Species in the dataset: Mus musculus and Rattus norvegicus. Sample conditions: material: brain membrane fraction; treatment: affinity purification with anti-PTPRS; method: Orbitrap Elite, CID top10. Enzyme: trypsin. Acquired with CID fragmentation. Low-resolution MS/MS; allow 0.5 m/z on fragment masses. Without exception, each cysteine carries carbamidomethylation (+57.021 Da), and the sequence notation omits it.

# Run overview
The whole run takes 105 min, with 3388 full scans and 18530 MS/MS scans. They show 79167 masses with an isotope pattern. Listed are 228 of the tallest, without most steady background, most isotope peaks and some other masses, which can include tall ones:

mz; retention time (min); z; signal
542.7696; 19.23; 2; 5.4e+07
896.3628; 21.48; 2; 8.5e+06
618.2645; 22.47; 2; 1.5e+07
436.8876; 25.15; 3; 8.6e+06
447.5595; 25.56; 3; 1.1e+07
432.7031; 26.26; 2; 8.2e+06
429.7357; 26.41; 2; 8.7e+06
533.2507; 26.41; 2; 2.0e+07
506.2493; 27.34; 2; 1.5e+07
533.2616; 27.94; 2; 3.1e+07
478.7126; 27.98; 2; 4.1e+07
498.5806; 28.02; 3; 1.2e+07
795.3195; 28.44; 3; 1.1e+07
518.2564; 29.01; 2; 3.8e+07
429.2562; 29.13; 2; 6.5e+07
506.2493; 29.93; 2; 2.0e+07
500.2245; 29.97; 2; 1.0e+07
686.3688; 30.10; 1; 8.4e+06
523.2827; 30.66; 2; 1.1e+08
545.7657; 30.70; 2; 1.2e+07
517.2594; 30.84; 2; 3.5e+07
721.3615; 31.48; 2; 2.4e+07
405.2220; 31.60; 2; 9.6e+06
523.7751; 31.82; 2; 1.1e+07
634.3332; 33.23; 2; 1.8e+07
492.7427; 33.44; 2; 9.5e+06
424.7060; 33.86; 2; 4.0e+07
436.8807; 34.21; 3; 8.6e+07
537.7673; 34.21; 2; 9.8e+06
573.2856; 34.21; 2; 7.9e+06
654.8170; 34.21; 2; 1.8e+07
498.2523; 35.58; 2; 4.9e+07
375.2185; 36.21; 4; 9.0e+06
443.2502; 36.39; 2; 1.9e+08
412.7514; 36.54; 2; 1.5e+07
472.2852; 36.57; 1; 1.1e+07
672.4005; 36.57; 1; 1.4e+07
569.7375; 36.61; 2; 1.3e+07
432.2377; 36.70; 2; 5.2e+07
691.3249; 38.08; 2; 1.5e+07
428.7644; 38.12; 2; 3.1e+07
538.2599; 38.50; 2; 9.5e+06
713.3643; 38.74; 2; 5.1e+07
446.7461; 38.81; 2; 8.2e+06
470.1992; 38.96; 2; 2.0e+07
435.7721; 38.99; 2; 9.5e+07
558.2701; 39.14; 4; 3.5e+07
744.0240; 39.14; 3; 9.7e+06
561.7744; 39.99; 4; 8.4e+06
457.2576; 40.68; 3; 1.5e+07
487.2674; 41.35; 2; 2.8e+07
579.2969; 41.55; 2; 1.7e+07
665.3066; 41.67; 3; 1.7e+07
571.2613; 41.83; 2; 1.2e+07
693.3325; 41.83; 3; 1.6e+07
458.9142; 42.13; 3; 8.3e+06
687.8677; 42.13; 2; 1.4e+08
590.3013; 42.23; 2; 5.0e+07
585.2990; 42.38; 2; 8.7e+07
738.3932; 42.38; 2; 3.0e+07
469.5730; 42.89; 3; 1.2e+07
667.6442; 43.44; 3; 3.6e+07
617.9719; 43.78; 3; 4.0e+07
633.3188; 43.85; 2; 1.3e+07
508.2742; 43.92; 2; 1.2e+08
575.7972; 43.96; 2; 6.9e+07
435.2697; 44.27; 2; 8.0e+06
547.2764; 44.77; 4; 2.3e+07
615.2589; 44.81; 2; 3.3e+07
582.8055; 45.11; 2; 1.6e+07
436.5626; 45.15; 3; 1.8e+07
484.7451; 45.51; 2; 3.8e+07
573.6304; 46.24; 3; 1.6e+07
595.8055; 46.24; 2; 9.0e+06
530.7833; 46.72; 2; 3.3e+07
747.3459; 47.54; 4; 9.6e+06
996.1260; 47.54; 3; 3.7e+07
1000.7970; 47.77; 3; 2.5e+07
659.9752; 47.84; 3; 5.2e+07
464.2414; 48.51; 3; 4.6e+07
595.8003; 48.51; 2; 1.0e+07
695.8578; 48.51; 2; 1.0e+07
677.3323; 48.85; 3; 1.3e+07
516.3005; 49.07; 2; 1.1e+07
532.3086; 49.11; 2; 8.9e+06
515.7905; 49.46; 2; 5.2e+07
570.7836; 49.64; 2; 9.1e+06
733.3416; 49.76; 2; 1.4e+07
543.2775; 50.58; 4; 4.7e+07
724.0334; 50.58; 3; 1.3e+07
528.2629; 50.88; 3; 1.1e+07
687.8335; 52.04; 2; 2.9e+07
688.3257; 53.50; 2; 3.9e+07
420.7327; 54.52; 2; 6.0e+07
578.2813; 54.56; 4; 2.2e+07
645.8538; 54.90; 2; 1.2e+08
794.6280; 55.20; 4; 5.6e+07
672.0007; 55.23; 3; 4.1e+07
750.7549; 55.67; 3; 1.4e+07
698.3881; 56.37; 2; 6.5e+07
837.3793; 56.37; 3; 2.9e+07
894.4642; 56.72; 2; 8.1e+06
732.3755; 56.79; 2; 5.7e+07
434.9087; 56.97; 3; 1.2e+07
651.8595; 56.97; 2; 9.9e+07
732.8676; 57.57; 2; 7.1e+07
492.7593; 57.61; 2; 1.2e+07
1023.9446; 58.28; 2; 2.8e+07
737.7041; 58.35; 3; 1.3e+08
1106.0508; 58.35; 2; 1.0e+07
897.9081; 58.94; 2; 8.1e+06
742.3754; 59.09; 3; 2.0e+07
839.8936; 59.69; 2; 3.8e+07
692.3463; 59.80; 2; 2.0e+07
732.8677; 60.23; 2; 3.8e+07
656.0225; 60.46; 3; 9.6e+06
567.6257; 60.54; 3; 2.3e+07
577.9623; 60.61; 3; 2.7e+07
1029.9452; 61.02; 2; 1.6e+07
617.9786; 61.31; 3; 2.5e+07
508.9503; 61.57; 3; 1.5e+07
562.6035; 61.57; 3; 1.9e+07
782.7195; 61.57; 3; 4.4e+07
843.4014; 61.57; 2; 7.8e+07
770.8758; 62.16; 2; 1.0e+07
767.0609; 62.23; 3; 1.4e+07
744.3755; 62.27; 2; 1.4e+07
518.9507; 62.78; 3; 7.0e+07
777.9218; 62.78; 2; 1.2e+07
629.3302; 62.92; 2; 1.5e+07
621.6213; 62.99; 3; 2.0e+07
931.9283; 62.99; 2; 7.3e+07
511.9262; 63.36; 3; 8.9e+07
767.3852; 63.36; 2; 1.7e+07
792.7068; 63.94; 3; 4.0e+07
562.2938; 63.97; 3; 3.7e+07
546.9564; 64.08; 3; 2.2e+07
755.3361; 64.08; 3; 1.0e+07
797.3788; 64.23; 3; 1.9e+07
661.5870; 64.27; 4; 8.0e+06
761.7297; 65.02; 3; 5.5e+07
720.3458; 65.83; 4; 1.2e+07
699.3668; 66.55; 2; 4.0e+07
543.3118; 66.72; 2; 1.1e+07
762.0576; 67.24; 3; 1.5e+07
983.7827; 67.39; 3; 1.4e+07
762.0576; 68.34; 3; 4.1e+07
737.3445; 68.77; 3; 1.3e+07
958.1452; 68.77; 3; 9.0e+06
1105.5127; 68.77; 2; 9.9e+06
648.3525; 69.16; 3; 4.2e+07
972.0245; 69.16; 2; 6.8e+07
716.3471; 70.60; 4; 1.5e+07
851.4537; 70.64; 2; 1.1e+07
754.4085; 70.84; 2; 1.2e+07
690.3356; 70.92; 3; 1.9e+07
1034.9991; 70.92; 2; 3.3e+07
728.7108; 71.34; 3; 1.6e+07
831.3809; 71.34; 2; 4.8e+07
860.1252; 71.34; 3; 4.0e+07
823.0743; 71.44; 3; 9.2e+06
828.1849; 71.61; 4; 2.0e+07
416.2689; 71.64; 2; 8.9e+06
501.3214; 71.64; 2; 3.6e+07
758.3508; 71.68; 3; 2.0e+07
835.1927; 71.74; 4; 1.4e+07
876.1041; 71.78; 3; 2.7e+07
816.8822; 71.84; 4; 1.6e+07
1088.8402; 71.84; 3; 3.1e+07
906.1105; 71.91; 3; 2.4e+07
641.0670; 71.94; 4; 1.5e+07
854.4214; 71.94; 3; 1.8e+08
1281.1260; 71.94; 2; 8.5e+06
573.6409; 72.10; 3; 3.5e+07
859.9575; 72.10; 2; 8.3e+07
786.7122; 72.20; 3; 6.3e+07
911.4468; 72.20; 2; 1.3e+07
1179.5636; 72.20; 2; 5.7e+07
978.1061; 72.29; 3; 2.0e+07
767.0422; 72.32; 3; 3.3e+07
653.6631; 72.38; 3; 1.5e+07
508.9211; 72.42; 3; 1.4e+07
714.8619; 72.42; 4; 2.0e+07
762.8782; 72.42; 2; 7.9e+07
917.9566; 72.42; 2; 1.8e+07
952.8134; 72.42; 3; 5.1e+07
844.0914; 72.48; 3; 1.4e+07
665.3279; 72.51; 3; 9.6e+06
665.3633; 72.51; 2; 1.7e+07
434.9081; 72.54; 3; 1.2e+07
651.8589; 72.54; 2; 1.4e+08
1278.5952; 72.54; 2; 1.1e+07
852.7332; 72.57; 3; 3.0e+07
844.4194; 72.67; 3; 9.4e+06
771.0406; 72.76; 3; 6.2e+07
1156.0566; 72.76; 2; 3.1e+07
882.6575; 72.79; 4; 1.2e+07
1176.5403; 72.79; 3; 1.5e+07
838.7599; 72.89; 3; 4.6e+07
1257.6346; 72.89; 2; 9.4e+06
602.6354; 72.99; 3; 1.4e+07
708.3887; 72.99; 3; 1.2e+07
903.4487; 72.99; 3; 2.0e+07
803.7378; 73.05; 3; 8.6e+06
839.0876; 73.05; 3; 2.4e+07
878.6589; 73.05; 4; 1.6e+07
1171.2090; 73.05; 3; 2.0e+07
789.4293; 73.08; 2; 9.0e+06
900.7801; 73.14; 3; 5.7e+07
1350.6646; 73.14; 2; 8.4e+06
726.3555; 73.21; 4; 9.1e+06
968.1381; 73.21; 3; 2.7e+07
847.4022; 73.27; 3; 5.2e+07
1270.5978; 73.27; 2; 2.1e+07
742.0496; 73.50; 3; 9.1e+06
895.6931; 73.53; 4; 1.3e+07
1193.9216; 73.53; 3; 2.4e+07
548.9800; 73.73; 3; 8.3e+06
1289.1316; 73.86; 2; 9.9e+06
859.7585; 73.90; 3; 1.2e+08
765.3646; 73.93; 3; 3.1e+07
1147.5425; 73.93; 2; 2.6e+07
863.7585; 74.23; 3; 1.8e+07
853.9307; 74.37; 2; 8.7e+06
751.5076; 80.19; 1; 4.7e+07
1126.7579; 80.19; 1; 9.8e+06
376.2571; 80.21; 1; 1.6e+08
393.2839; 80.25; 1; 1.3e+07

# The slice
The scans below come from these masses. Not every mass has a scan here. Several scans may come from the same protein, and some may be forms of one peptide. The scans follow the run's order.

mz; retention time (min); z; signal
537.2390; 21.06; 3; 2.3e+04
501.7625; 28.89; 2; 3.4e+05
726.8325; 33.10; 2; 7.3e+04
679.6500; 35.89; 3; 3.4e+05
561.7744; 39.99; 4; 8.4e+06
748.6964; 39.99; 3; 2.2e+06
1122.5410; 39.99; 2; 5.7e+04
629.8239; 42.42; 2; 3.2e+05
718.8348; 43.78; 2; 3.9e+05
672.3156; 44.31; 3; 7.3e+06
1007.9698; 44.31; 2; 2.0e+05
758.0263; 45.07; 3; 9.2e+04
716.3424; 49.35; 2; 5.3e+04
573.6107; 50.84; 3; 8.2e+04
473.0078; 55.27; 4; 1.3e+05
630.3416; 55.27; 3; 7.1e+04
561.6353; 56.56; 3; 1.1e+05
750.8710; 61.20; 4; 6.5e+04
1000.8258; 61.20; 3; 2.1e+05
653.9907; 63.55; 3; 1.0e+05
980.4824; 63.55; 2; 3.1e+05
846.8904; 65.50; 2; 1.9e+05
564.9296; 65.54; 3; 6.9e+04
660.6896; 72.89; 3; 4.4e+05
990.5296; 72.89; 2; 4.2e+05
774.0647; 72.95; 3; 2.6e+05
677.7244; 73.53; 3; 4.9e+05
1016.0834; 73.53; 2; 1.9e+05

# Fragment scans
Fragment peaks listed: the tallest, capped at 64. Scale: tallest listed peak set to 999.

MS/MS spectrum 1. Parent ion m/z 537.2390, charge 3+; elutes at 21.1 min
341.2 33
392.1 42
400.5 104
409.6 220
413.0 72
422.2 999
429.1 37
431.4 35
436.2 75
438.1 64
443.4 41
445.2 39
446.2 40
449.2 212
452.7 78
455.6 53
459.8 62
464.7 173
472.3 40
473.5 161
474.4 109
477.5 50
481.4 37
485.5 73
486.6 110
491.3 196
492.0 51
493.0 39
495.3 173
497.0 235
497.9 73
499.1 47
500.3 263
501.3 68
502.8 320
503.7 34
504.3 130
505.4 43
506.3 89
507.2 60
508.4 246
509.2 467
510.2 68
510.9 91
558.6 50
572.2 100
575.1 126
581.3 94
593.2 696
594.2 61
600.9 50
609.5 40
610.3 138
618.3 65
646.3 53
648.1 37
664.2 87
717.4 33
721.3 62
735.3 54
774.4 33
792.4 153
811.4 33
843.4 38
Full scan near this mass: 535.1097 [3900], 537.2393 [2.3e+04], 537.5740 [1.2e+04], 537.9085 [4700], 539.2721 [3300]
Peak assignments:
m/z 392.1: y3 +GCR
m/z 449.2: y4 +G
m/z 593.2: y6 +GS
m/z 664.2: y7 +A
m/z 721.3: y8 +G
m/z 409.6: y9++ +P
m/z 735.3: b8
m/z 792.4: b9 +G
m/z 509.2: b12++ +PGA
m/z 581.3: b14++ +GS
m/z 575.1: y6-H2O
m/z 464.7: b11-H2O++
m/z 500.3: b12-H2O++
m/z 572.2: b14-H2O++
m/z 594.2: y6 isotope
Best match: LGPHEGGSGPGAGSGGCR, probability 0.99

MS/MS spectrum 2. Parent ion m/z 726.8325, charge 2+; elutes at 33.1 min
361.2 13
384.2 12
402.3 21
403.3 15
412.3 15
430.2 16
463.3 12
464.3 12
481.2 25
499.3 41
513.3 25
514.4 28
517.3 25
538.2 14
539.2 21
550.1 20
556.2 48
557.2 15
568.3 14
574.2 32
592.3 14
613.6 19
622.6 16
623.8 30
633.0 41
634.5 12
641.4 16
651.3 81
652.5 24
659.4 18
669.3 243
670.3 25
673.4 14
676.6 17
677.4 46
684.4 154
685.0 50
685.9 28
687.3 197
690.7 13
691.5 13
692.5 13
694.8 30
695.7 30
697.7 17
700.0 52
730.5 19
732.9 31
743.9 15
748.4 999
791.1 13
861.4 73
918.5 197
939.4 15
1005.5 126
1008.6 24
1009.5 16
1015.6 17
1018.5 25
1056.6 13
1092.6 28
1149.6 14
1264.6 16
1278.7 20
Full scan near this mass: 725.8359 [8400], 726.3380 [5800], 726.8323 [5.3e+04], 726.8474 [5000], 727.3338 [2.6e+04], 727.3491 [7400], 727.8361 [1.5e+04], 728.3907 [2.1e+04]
Peak assignments:
m/z 651.3: y5
m/z 748.4: y6 +P
m/z 861.4: y7 +L
m/z 918.5: y8 +G
m/z 1005.5: y9 +S
m/z 1092.6: y10 +S
m/z 633.0: y12++ +DG
m/z 1278.7: b13
m/z 517.3: b6-H2O
m/z 574.2: b7-H2O
m/z 687.3: b8-H2O
m/z 652.5: y5 isotope
Best match: STDGSSGLPTM(ox)EVR, probability 0.99

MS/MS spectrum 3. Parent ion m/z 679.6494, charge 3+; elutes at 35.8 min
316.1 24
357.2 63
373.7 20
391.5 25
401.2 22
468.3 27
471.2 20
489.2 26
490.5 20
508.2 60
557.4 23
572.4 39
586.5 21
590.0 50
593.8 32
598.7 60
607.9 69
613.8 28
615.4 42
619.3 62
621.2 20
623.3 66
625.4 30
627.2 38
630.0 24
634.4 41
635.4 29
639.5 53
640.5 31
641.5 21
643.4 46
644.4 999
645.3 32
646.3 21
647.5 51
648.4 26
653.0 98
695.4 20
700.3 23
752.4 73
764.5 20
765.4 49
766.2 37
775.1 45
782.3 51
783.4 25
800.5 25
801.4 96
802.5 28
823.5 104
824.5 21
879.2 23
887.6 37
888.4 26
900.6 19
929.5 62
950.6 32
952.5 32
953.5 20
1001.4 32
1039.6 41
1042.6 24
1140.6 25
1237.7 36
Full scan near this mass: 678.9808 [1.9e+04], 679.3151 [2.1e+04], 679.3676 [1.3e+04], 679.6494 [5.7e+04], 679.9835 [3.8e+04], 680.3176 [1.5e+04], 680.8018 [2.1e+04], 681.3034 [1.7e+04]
Peak assignments:
m/z 508.2: y4
m/z 623.3: y5 +D
m/z 752.4: y6 +E
m/z 823.5: y7 +A
m/z 952.5: y8 +E
m/z 1039.6: y9 +S
m/z 1140.6: y10 +T
m/z 1237.7: y11 +P
m/z 619.3: y11++
m/z 775.1: y14++ +HSS
m/z 950.6: y17++ +TLH
m/z 489.2: b4
m/z 800.5: b7 +HSS
m/z 607.9: b11++
m/z 643.4: b12++ +A
m/z 765.4: b14++ +ED
m/z 782.3: b7-H2O
m/z 783.4: b7-H2O isotope
m/z 824.5: y7 isotope
m/z 953.5: y8 isotope
Best match: HTLHHSSPTSEAEDFVSR, probability 0.99

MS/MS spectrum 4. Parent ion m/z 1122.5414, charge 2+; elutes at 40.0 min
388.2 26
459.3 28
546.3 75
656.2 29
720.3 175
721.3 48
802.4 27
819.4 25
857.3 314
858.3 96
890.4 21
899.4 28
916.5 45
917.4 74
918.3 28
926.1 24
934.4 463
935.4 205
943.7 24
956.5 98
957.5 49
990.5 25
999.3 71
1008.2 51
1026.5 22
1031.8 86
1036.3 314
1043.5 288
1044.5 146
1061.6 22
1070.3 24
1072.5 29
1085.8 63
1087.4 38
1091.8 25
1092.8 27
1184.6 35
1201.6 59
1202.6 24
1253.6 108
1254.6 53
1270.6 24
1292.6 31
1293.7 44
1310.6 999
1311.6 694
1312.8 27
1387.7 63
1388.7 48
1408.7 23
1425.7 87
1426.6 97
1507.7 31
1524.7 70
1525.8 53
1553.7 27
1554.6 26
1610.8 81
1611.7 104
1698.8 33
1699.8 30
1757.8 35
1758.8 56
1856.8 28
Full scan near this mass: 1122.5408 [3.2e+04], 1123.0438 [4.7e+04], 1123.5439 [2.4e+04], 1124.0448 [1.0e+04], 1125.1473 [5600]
Peak assignments:
m/z 388.2: y4
m/z 546.3: y6 +SA
m/z 1043.5: y10
m/z 1253.6: y12 +PI
m/z 1310.6: y13 +G
m/z 1425.7: y14 +D
m/z 1553.7: y15 +Q
m/z 1610.8: y16 +G
m/z 819.4: b7
m/z 934.4: b8 +D
m/z 1201.6: b11 +GPI
m/z 1698.8: b15
m/z 1856.8: b17 +SA
m/z 1292.6: y13-H2O
m/z 1293.7: y13-NH3
m/z 1408.7: y14-NH3
m/z 802.4: b7-NH3
m/z 916.5: b8-H2O
m/z 917.4: b8-NH3
m/z 1184.6: b11-NH3
m/z 918.3: b8-NH3 isotope
m/z 935.4: b8 isotope
m/z 1044.5: y10 isotope
m/z 1202.6: b11 isotope
m/z 1254.6: y12 isotope
m/z 1311.6: y13 isotope
m/z 1426.6: y14 isotope
m/z 1554.6: y15 isotope
m/z 1699.8: b15 isotope
Best match: TKEQFGQDGPITVHCSAGVGR, probability 0.99

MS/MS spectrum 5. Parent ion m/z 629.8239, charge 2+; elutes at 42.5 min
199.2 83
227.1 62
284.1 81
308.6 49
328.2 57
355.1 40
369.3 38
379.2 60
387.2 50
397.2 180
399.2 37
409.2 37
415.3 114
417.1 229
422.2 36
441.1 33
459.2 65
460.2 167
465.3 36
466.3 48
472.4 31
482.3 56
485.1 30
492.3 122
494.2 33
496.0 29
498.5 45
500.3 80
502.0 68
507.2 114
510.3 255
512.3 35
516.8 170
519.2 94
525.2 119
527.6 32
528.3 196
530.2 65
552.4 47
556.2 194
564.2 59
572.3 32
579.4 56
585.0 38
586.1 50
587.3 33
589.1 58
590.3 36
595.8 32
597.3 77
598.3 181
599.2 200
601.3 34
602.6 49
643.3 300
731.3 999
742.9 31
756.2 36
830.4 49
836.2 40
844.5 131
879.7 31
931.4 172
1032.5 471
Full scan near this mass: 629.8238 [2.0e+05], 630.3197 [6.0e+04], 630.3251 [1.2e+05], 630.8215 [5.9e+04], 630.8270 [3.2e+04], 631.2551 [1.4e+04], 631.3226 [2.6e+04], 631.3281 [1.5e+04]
Peak assignments:
m/z 422.2: y3 +CSR
m/z 519.2: y4 +P
m/z 308.6: y5++ +P
m/z 731.3: y6 +D
m/z 844.5: y7 +L
m/z 931.4: y8 +S
m/z 466.3: y8++
m/z 1032.5: y9 +T
m/z 516.8: y9++
m/z 227.1: b2 +II
m/z 328.2: b3 +T
m/z 415.3: b4 +S
m/z 528.3: b5 +L
m/z 643.3: b6 +D
m/z 598.3: y5-H2O
m/z 599.2: y5-NH3
m/z 397.2: b4-H2O
m/z 510.3: b5-H2O
m/z 199.2: a2
m/z 387.2: a4
m/z 500.3: a5
Best match: IITSLDPPCSR, probability 0.99

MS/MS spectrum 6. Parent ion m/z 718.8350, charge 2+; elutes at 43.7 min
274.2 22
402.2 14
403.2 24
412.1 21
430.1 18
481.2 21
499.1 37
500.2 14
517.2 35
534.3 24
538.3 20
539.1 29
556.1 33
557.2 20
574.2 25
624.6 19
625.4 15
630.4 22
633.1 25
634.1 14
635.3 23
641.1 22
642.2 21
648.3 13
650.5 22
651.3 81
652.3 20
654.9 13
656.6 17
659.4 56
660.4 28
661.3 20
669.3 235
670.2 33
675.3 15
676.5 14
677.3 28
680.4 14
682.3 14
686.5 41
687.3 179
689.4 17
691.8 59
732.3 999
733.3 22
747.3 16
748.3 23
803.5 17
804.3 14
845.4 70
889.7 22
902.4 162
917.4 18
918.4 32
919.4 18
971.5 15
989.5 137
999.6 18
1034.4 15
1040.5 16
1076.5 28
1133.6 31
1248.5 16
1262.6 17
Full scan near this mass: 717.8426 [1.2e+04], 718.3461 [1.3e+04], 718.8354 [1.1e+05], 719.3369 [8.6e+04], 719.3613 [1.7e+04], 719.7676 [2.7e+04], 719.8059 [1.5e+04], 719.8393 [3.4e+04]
Relative to scan 2, this peptide measures about 15.99 Da lighter. Shifted by that mass: that scan's y5 to 635.3, y6 to 732.3, y7 to 845.4, y8 to 902.4, y9 to 989.5.
Peak assignments:
m/z 274.2: y2 +VR
m/z 403.2: y3 +E
m/z 534.3: y4 +M
m/z 635.3: y5 +T
m/z 732.3: y6 +P
m/z 845.4: y7 +L
m/z 902.4: y8 +G
m/z 989.5: y9 +S
m/z 1076.5: y10 +S
m/z 1133.6: y11 +G
m/z 1034.4: b11
m/z 574.2: b7-H2O
m/z 687.3: b8-H2O
m/z 677.3: a8
m/z 733.3: y6 isotope
Best match: STDGSSGLPTMEVR, probability 0.99

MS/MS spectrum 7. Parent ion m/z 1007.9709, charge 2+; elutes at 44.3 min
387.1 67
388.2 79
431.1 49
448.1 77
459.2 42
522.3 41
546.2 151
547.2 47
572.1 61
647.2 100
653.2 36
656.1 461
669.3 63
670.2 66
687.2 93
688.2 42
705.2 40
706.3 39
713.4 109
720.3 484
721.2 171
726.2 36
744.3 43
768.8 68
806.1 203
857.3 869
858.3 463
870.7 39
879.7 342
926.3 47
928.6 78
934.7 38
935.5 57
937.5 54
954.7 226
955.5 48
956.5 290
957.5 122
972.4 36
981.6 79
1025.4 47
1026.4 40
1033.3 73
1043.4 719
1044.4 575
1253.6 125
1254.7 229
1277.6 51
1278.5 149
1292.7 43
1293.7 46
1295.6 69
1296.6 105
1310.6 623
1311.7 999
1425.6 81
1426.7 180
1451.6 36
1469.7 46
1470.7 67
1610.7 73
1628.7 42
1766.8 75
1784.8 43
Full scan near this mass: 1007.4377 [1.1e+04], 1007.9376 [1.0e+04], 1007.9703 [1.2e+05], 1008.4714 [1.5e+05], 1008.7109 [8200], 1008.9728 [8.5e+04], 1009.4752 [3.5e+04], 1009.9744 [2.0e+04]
Compared with scan 4, this peptide measures about 229.14 Da lighter. The peaks in common include scan 4's y4, y6, y10, y12, y13 and y14. Shifted by that mass: that scan's b8 to 705.2 (b6 here), b11 to 972.4 (b9 here), b15 to 1469.7 (b13 here).
Peak assignments:
m/z 388.2: y4
m/z 459.2: y5 +A
m/z 546.2: y6 +S
m/z 706.3: y7 +C
m/z 1043.4: y10 +TVH
m/z 522.3: y10++
m/z 1253.6: y12 +PI
m/z 1310.6: y13 +G
m/z 656.1: y13++
m/z 1425.6: y14 +D
m/z 713.4: y14++
m/z 806.1: y16++ +GQ
m/z 879.7: y17++ +F
m/z 705.2: b6
m/z 972.4: b9 +GPI
m/z 1469.7: b13
m/z 1025.4: y10-H2O
m/z 1293.7: y13-NH3
m/z 387.1: b3-H2O
m/z 572.1: b5-H2O
m/z 687.2: b6-H2O
m/z 744.3: b7-H2O
m/z 1451.6: b13-H2O
m/z 1766.8: b17-NH3
m/z 547.2: y6 isotope
m/z 1044.4: y10 isotope
Best match: EQFGQDGPITVHCSAGVGR, probability 0.99

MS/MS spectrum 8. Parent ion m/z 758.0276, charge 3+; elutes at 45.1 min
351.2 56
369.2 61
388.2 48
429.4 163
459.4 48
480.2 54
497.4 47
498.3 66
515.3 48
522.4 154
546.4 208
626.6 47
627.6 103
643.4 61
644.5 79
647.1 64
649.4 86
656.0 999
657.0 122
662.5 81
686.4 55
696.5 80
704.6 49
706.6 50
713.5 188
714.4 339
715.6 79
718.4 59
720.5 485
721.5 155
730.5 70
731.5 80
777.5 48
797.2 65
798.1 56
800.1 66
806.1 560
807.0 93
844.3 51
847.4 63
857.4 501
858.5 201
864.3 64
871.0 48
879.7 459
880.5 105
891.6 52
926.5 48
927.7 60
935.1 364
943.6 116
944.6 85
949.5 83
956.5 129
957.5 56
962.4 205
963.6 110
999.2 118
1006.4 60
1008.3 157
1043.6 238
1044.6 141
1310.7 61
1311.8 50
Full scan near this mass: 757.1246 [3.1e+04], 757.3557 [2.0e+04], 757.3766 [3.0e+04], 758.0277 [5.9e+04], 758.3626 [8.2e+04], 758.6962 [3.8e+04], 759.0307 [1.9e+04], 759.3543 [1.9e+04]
Against scan 4, this peptide measures about 27.99 Da heavier. The peaks in common include that scan's y4, y6, y10 and y13. Moved by the same mass: scan 4's b7 to 847.4, b8 to 962.4.
Peak assignments:
m/z 388.2: y4
m/z 459.4: y5 +A
m/z 546.4: y6 +S
m/z 1043.6: y10
m/z 522.4: y10++
m/z 627.6: y12++ +PI
m/z 1310.7: y13 +G
m/z 656.0: y13++
m/z 713.5: y14++ +D
m/z 777.5: y15++ +Q
m/z 806.1: y16++ +G
m/z 879.7: y17++ +F
m/z 1008.3: y19++ +EQ
m/z 515.3: b4
m/z 662.5: b5 +F
m/z 847.4: b7 +GQ
m/z 962.4: b8 +D
m/z 999.2: y19-H2O++
m/z 369.2: b3-H2O
m/z 497.4: b4-H2O
m/z 498.3: b4-NH3
m/z 644.5: b5-H2O
m/z 963.6: b8 isotope
m/z 1044.6: y10 isotope
m/z 1311.8: y13 isotope
Best match: TK(fo)EQFGQDGPITVHCSAGVGR, probability 0.75 / (fo)-TKEQFGQDGPITVHCSAGVGR, probability 0.10

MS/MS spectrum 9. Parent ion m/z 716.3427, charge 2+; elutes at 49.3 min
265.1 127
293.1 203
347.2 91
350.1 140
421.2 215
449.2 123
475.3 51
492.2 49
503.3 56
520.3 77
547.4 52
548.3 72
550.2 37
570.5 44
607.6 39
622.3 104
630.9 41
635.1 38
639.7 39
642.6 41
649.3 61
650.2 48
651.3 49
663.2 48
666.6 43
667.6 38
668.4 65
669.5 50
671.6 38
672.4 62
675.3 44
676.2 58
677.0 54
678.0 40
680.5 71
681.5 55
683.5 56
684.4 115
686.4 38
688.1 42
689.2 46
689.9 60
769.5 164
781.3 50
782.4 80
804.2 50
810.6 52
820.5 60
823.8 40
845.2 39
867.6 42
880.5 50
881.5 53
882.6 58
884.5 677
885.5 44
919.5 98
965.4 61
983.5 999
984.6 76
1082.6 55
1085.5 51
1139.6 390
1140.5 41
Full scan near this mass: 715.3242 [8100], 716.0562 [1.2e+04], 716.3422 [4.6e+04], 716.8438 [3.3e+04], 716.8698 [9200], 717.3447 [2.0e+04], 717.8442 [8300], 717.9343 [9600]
Peak assignments:
m/z 347.2: y3 +TVK
m/z 475.3: y4 +Q
m/z 622.3: y5 +F
m/z 769.5: y6 +M(ox)
m/z 884.5: y7 +D
m/z 983.5: y8 +V
m/z 492.2: y8++
m/z 1082.6: y9 +V
m/z 1139.6: y10 +G
m/z 293.1: b2 +YE
m/z 350.1: b3 +G
m/z 449.2: b4 +V
m/z 548.3: b5 +V
m/z 1085.5: b9
m/z 965.4: y8-H2O
m/z 265.1: a2
m/z 421.2: a4
m/z 520.3: a5
m/z 782.4: a7
m/z 885.5: y7 isotope
m/z 984.6: y8 isotope
m/z 1140.5: y10 isotope
Best match: YEGVVDM(ox)FQTVK, probability 0.99

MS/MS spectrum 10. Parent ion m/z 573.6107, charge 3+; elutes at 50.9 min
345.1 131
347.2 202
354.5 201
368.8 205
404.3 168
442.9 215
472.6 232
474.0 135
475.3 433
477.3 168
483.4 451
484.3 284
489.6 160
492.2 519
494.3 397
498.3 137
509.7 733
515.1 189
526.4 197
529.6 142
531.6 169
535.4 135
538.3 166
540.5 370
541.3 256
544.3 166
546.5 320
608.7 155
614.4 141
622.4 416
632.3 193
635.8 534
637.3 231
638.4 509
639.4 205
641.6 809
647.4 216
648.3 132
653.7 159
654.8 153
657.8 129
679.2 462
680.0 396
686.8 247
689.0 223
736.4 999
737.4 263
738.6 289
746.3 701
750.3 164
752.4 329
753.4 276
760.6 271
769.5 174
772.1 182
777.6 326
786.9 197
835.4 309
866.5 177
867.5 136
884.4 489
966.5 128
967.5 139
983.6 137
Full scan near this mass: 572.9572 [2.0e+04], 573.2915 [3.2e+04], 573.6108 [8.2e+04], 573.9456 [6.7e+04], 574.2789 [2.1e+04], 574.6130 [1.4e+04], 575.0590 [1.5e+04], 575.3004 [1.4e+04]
Relative to scan 9, this peptide measures about 287.14 Da heavier. The peaks in common include that scan's y3, y4, y5, y6, y7, y8 and y8++. Moved by the same mass: that scan's b3 to 637.3 (b5 here), b4 to 736.4 (b6 here), b5 to 835.4 (b7 here).
Peak assignments:
m/z 347.2: y3 +TVK
m/z 475.3: y4 +Q
m/z 622.4: y5 +F
m/z 769.5: y6 +M(ox)
m/z 884.4: y7 +D
m/z 442.9: y7++
m/z 983.6: y8 +V
m/z 492.2: y8++
m/z 637.3: b5
m/z 736.4: b6 +V
m/z 368.8: b6++
m/z 835.4: b7 +V
m/z 686.8: b11++
m/z 786.9: b13++ +TV
Best match: MRYEGVVDM(ox)FQTVK, probability 0.99

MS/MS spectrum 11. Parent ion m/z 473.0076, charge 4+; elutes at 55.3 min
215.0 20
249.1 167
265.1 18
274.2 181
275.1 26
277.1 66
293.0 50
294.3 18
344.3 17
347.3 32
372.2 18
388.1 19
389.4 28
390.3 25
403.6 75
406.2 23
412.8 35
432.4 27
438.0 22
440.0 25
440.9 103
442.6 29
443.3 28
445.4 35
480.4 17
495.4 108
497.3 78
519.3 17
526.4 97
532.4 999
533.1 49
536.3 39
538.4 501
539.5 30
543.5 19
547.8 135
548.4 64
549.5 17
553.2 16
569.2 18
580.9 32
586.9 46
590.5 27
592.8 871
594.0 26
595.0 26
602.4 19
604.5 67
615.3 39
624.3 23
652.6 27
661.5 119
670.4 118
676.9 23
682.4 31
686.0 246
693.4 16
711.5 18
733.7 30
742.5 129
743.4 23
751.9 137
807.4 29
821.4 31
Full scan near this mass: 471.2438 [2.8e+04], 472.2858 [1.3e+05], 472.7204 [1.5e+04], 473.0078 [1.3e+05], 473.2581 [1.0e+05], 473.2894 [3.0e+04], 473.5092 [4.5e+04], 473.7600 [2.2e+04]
Peak assignments:
m/z 274.2: y2 +VR
m/z 615.3: y5 +PED
m/z 440.9: y7++ +HK
m/z 497.3: y8++ +L
m/z 547.8: y9++ +T
m/z 604.5: y10++ +L
m/z 686.0: y11++ +Y
m/z 538.4: y13+++ +EI
m/z 592.8: y14+++ +Y
m/z 277.1: b2 +IY
m/z 406.2: b3 +E
m/z 682.4: b5 +IY
m/z 532.4: y13-H2O+++
m/z 249.1: a2
Best match: IYEIYLTLHKPEDVR, probability 0.99

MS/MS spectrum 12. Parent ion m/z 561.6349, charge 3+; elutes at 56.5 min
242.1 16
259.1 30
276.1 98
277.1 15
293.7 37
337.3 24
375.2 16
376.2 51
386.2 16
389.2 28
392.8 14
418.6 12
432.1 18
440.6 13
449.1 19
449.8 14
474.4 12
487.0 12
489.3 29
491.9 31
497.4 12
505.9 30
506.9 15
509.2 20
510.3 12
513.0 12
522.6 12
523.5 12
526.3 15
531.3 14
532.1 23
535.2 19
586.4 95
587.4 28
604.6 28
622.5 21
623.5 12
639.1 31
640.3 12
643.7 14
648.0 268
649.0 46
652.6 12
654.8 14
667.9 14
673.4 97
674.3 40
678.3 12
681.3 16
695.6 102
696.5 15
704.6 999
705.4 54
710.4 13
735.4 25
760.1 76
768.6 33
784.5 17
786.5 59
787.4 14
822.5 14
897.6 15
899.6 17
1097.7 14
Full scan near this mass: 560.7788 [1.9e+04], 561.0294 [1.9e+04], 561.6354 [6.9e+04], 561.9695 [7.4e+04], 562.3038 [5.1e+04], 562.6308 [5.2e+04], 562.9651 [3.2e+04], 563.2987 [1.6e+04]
Peak assignments:
m/z 376.2: y4
m/z 489.3: y5 +L
m/z 586.4: y6 +P
m/z 293.7: y6++
m/z 673.4: y7 +S
m/z 337.3: y7++
m/z 786.5: y8 +L
m/z 604.6: y12++
m/z 648.0: y13++ +S
m/z 704.6: y14++ +L
m/z 768.6: y15++ +Q
m/z 276.1: b2 +FQ
m/z 389.2: b3 +L
m/z 505.9: b9++
m/z 695.6: y14-H2O++
m/z 259.1: b2-NH3
m/z 587.4: y6 isotope
m/z 674.3: y7 isotope
m/z 787.4: y8 isotope
Best match: FQLSNGHLLSPLGSGR, probability 0.99

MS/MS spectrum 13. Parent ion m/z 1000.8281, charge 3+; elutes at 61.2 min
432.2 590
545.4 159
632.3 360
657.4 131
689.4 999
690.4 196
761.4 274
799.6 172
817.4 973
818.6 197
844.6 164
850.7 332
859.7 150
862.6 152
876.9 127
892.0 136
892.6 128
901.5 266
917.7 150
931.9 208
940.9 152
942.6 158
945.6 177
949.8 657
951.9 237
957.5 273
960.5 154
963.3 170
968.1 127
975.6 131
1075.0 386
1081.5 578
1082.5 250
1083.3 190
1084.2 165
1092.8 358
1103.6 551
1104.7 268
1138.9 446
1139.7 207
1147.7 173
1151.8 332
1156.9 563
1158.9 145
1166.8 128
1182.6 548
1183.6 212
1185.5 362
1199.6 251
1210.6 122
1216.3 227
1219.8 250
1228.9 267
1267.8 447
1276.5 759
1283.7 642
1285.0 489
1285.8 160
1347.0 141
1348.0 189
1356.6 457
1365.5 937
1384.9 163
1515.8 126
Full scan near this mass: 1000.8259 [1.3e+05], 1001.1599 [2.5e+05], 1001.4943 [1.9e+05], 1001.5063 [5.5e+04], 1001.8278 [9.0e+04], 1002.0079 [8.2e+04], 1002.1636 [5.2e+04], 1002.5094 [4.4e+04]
Peak assignments:
m/z 432.2: y3 +CPR
m/z 545.4: y4 +L
m/z 632.3: y5 +S
m/z 689.4: y6 +G
m/z 817.4: y7 +Q
m/z 1081.5: y9 +TY
m/z 1182.6: y10 +T
m/z 1283.7: y11 +T
m/z 949.8: y17++
m/z 761.4: b7
m/z 975.6: b9 +TI
m/z 1103.6: b10 +Q
m/z 1515.8: b14
m/z 859.7: b16++ +TT
m/z 960.5: b18++ +TT
m/z 1092.8: b20++ +TY
m/z 1156.9: b21++ +Q
m/z 1185.5: b22++ +G
m/z 1228.9: b23++ +S
m/z 1285.0: b24++ +L
m/z 1365.5: b25++ +C
m/z 892.0: y16-H2O++
m/z 957.5: b9-H2O
m/z 850.7: b16-H2O++
m/z 1147.7: b21-H2O++
m/z 1219.8: b23-H2O++
m/z 862.6: b8 or y23-H2O+++
m/z 690.4: y6 isotope
m/z 818.6: y7 isotope
m/z 1082.5: y9 isotope
m/z 1104.7: b10 isotope
m/z 1183.6: y10 isotope
Best match: ADNPHLLTIQPDLSTTTTTYQGSLCPR, probability 0.99

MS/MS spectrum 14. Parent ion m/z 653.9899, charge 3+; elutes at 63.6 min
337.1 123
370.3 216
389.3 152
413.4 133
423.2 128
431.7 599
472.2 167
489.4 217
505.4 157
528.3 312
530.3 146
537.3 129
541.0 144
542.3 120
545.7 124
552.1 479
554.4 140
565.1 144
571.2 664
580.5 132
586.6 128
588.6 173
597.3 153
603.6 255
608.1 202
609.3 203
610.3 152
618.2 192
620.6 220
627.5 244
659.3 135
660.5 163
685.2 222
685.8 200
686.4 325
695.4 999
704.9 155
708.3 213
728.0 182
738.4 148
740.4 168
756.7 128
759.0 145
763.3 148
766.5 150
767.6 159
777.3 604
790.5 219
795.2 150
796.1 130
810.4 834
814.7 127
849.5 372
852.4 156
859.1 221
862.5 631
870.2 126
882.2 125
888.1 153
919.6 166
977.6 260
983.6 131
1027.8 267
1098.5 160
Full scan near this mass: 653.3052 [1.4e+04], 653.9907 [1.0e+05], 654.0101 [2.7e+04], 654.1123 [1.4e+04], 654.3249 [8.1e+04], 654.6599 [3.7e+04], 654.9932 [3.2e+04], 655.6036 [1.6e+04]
Peak assignments:
m/z 389.3: y3 +ITR
m/z 552.1: y4 +Y
m/z 862.5: y7 +PNV
m/z 431.7: y7++
m/z 977.6: y8 +D
m/z 489.4: y8++
m/z 695.4: y12++
m/z 859.1: y15++ +DLV
m/z 472.2: b4
m/z 571.2: b5 +V
m/z 686.4: b6 +D
m/z 870.2: b8 +PS
m/z 983.6: b9 +L
m/z 1098.5: b10 +D
m/z 704.9: b13++ +PNV
m/z 777.3: b14-H2O++
Best match: NEDLVDPSLDPNVYITR, probability 0.99

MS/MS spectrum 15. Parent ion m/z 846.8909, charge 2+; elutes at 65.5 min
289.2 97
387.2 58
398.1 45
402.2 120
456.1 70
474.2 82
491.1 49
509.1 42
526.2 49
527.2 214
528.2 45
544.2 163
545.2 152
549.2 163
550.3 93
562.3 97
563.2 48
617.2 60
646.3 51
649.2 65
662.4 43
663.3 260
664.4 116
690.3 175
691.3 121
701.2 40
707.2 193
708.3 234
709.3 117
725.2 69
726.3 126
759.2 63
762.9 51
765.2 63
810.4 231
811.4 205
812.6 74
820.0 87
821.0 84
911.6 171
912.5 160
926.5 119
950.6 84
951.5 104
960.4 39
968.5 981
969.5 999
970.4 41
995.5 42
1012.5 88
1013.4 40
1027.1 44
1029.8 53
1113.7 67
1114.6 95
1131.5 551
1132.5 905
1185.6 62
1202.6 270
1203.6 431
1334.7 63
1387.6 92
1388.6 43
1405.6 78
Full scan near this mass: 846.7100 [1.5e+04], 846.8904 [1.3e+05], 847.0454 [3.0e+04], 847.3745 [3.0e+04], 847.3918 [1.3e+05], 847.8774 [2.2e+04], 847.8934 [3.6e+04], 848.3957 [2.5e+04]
Peak assignments:
m/z 289.2: y3 +GGR
m/z 402.2: y4 +L
m/z 549.2: y5 +F
m/z 663.3: y6 +N
m/z 810.4: y7 +F
m/z 911.6: y8 +T
m/z 456.1: y8++
m/z 968.5: y9 +G
m/z 1131.5: y10 +Y
m/z 1202.6: y11 +A
m/z 491.1: b5
m/z 562.3: b6 +A
m/z 725.2: b7 +Y
m/z 646.3: y6-NH3
m/z 950.6: y9-H2O
m/z 951.5: y9-NH3
m/z 1114.6: y10-NH3
m/z 1185.6: y11-NH3
m/z 474.2: b5-NH3
m/z 544.2: b6-H2O
m/z 707.2: b7-H2O
m/z 708.3: b7-NH3
m/z 765.2: b8-NH3
m/z 1012.5: b10-H2O
m/z 1387.6: b13-NH3
m/z 563.2: b6 isotope
m/z 664.4: y6 isotope
m/z 709.3: b7-NH3 isotope
m/z 1388.6: b13-NH3 isotope
Best match: GTSNMAYGTFNFLGGR, probability 0.99

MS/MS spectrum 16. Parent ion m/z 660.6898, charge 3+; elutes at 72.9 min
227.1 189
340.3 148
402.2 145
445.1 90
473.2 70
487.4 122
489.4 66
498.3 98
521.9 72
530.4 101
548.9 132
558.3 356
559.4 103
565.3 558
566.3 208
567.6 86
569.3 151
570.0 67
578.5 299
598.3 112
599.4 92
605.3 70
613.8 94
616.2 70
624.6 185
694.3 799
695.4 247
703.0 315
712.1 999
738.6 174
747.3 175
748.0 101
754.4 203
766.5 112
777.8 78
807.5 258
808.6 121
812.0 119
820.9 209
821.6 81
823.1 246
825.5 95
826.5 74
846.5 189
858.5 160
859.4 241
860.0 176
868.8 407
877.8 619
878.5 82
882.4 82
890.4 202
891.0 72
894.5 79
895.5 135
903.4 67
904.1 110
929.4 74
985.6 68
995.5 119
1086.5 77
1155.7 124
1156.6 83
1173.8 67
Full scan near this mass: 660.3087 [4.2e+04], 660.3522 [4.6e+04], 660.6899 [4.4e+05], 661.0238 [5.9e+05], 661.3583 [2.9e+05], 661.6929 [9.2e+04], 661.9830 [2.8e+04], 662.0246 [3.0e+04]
Peak assignments:
m/z 402.2: y3 +NIR
m/z 565.3: y4 +Y
m/z 694.3: y5 +E
m/z 995.5: y8 +TSL
m/z 498.3: y8++
m/z 613.8: y10++ +AC
m/z 712.1: y12++ +PV
m/z 747.3: y13++ +A
m/z 820.9: y14++ +F
m/z 877.8: y15++ +L
m/z 227.1: b2 +LL
m/z 340.3: b3 +L
m/z 487.4: b4 +F
m/z 558.3: b5 +A
m/z 754.4: b7 +PV
m/z 825.5: b8 +A
m/z 985.6: b9 +C
m/z 1086.5: b10 +T
m/z 903.4: b16++
m/z 489.4: y8-H2O++
m/z 569.3: y9-H2O++
m/z 703.0: y12-H2O++
m/z 812.0: y14-H2O++
m/z 530.4: a5
m/z 578.5: y9++ or b11-H2O++
m/z 807.5: y6 or b8-H2O
m/z 559.4: b5 isotope
m/z 566.3: y4 isotope
m/z 695.4: y5 isotope
Best match: LLLFAPVACTSLEYNIR, probability 0.99

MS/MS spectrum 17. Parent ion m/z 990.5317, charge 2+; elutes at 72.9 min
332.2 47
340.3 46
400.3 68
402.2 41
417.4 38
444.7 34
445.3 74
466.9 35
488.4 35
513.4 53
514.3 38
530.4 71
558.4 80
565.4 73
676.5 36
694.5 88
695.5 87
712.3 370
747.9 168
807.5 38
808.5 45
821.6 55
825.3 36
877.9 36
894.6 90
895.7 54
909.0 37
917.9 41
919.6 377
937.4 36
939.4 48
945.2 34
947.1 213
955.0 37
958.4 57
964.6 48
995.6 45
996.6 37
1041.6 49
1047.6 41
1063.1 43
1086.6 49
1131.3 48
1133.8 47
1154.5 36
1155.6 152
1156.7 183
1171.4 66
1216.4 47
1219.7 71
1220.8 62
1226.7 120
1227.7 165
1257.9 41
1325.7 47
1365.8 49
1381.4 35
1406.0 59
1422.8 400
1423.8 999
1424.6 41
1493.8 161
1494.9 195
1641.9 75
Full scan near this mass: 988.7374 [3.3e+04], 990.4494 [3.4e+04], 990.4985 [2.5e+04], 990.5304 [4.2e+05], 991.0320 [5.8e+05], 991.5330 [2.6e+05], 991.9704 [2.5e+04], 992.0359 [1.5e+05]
Same neutral mass as scan 16, at another charge and at about the same time. Shared peaks include that scan's b3, b5, b10, y3, y4, y5, y8 and y12++.
Peak assignments:
m/z 402.2: y3 +NIR
m/z 565.4: y4 +Y
m/z 694.5: y5 +E
m/z 807.5: y6 +L
m/z 894.6: y7 +S
m/z 995.6: y8 +T
m/z 1155.6: y9 +C
m/z 1226.7: y10 +A
m/z 1325.7: y11 +V
m/z 1422.8: y12 +P
m/z 712.3: y12++
m/z 1493.8: y13 +A
m/z 340.3: b3 +LLL
m/z 558.4: b5 +FA
m/z 1086.6: b10
m/z 1156.7: b11-NH3
m/z 530.4: a5
m/z 895.7: y7 isotope
Best match: LLLFAPVACTSLEYNIR, probability 0.99

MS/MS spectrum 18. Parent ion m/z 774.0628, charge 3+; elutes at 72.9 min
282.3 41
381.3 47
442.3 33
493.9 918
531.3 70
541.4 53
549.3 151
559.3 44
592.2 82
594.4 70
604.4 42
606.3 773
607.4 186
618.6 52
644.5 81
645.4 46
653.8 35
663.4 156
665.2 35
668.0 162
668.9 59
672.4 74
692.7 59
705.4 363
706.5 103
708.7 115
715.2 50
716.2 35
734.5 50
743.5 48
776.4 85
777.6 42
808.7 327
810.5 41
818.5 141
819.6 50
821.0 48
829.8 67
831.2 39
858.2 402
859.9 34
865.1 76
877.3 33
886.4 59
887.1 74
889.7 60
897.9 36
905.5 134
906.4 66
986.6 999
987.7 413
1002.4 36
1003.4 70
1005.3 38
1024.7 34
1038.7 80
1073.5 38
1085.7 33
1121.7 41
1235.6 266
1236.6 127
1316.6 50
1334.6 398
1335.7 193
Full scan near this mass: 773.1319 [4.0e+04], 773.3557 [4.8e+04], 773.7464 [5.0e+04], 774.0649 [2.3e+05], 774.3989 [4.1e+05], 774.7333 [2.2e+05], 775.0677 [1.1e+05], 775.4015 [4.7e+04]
Peak assignments:
m/z 549.3: y5
m/z 606.3: y6 +G
m/z 705.4: y7 +V
m/z 818.5: y8 +L
m/z 889.7: y9 +A
m/z 986.6: y10 +P
m/z 493.9: y10++
m/z 1085.7: y11 +V
m/z 708.7: y15++
m/z 865.1: y18++ +ALE
m/z 592.2: b5
m/z 663.4: b6 +A
m/z 776.4: b7 +L
m/z 905.5: b8 +E
m/z 1121.7: b10 +SE
m/z 1235.6: b12 +GG
m/z 1334.6: b13 +V
m/z 668.0: b13++
m/z 808.7: b16++ +PAL
m/z 858.2: b17++ +V
m/z 531.3: y5-H2O
m/z 607.4: y6 isotope
m/z 706.5: y7 isotope
m/z 777.6: b7 isotope
m/z 819.6: y8 isotope
m/z 906.4: b8 isotope
m/z 987.7: y10 isotope
m/z 1236.6: b12 isotope
m/z 1335.7: b13 isotope
Best match: FAEMLALESEGGVPALVGPSAFK, probability 0.99

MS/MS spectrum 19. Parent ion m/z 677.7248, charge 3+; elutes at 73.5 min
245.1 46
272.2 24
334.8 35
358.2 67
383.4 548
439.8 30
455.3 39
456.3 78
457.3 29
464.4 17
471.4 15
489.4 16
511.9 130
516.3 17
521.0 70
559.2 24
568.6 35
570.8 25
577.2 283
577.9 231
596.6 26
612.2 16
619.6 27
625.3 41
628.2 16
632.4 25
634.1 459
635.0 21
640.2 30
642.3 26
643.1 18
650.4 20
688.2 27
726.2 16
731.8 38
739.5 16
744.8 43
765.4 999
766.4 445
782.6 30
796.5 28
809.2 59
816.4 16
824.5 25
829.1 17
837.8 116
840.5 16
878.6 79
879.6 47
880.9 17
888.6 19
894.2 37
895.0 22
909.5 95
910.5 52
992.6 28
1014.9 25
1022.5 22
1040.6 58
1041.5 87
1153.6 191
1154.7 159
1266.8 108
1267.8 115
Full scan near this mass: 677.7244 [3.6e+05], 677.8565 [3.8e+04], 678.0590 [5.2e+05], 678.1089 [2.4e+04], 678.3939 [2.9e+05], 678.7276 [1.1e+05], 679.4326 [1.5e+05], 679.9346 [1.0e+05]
Peak assignments:
m/z 272.2: y2 +PR
m/z 456.3: y4 +AI
m/z 334.8: y6++ +PD
m/z 765.4: y7 +P
m/z 383.4: y7++
m/z 878.6: y8 +I
m/z 439.8: y8++
m/z 596.6: y11++ +SLL
m/z 837.8: y16++
m/z 894.2: y17++ +I
m/z 245.1: b2 +LM
m/z 358.2: b3 +I
m/z 1040.6: b10
m/z 521.0: b10++
m/z 1153.6: b11 +L
m/z 577.2: b11++
m/z 1266.8: b12 +I
m/z 634.1: b12++
m/z 650.4: y6-H2O
m/z 909.5: b9-H2O
m/z 1022.5: b10-H2O
m/z 511.9: b10-H2O++
m/z 457.3: y4 isotope
m/z 766.4: y7 isotope
m/z 879.6: y8 isotope
m/z 1154.7: b11 isotope
Best match: LMIPNTGISLLIPPDAIPR, probability 0.99

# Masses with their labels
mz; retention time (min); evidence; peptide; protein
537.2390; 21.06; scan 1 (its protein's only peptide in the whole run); LGPHEGGSGPGAGSGGCR; Kcnc4 (rests on one peptide)
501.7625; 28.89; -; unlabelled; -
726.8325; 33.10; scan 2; STDGSSGLPTM(ox)EVR; Unc5a
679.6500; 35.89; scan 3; HTLHHSSPTSEAEDFVSR; Unc5a
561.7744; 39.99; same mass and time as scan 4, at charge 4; TKEQFGQDGPITVHCSAGVGR; Ptprf
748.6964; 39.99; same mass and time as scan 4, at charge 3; TKEQFGQDGPITVHCSAGVGR; Ptprf
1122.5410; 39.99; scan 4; TKEQFGQDGPITVHCSAGVGR; Ptprf
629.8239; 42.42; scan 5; IITSLDPPCSR; Unc5a
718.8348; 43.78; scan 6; STDGSSGLPTMEVR; Unc5a
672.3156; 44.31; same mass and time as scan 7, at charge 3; EQFGQDGPITVHCSAGVGR; Ptprf
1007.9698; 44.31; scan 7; EQFGQDGPITVHCSAGVGR; Ptprf
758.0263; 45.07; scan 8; TK(fo)EQFGQDGPITVHCSAGVGR (site uncertain); Ptprf
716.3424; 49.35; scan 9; YEGVVDM(ox)FQTVK; Ptprf
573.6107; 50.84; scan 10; MRYEGVVDM(ox)FQTVK; Ptprf
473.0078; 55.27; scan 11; IYEIYLTLHKPEDVR; Unc5a
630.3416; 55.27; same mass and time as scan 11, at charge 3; IYEIYLTLHKPEDVR; Unc5a
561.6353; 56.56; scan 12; FQLSNGHLLSPLGSGR; Unc5a
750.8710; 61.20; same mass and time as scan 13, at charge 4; ADNPHLLTIQPDLSTTTTTYQGSLCPR; Unc5a
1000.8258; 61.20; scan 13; ADNPHLLTIQPDLSTTTTTYQGSLCPR; Unc5a
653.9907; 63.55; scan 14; NEDLVDPSLDPNVYITR; Unc5a
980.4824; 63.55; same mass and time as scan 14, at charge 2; NEDLVDPSLDPNVYITR; Unc5a
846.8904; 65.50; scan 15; GTSNMAYGTFNFLGGR; Unc5a
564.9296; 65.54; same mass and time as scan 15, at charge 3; GTSNMAYGTFNFLGGR; Unc5a
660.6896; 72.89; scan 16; LLLFAPVACTSLEYNIR; Unc5a
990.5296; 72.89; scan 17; LLLFAPVACTSLEYNIR; Unc5a
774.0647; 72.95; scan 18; FAEMLALESEGGVPALVGPSAFK; Unc5a
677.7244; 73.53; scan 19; LMIPNTGISLLIPPDAIPR; Unc5a
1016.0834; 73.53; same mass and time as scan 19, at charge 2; LMIPNTGISLLIPPDAIPR; Unc5a

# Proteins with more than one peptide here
- Scans 2, 3, 5, 6, 11, 12, 13, 14, 15, 16, 17, 18 and 19: 11 peptides of Netrin receptor UNC5A (Unc5a, Q8K1S4, Mus musculus). These scans cover residues 92-105, 186-202, 414-440, 448-481, 494-528, 531-545, 651-667, 788-810 and 819-829 of its 898 residues.
- Scans 4, 7, 8, 9 and 10: 4 peptides of Receptor-type tyrosine-protein phosphatase F (Ptprf, A2A8L5, Mus musculus). These scans cover residues 1816-1836 and 1850-1863 of its 1898 residues.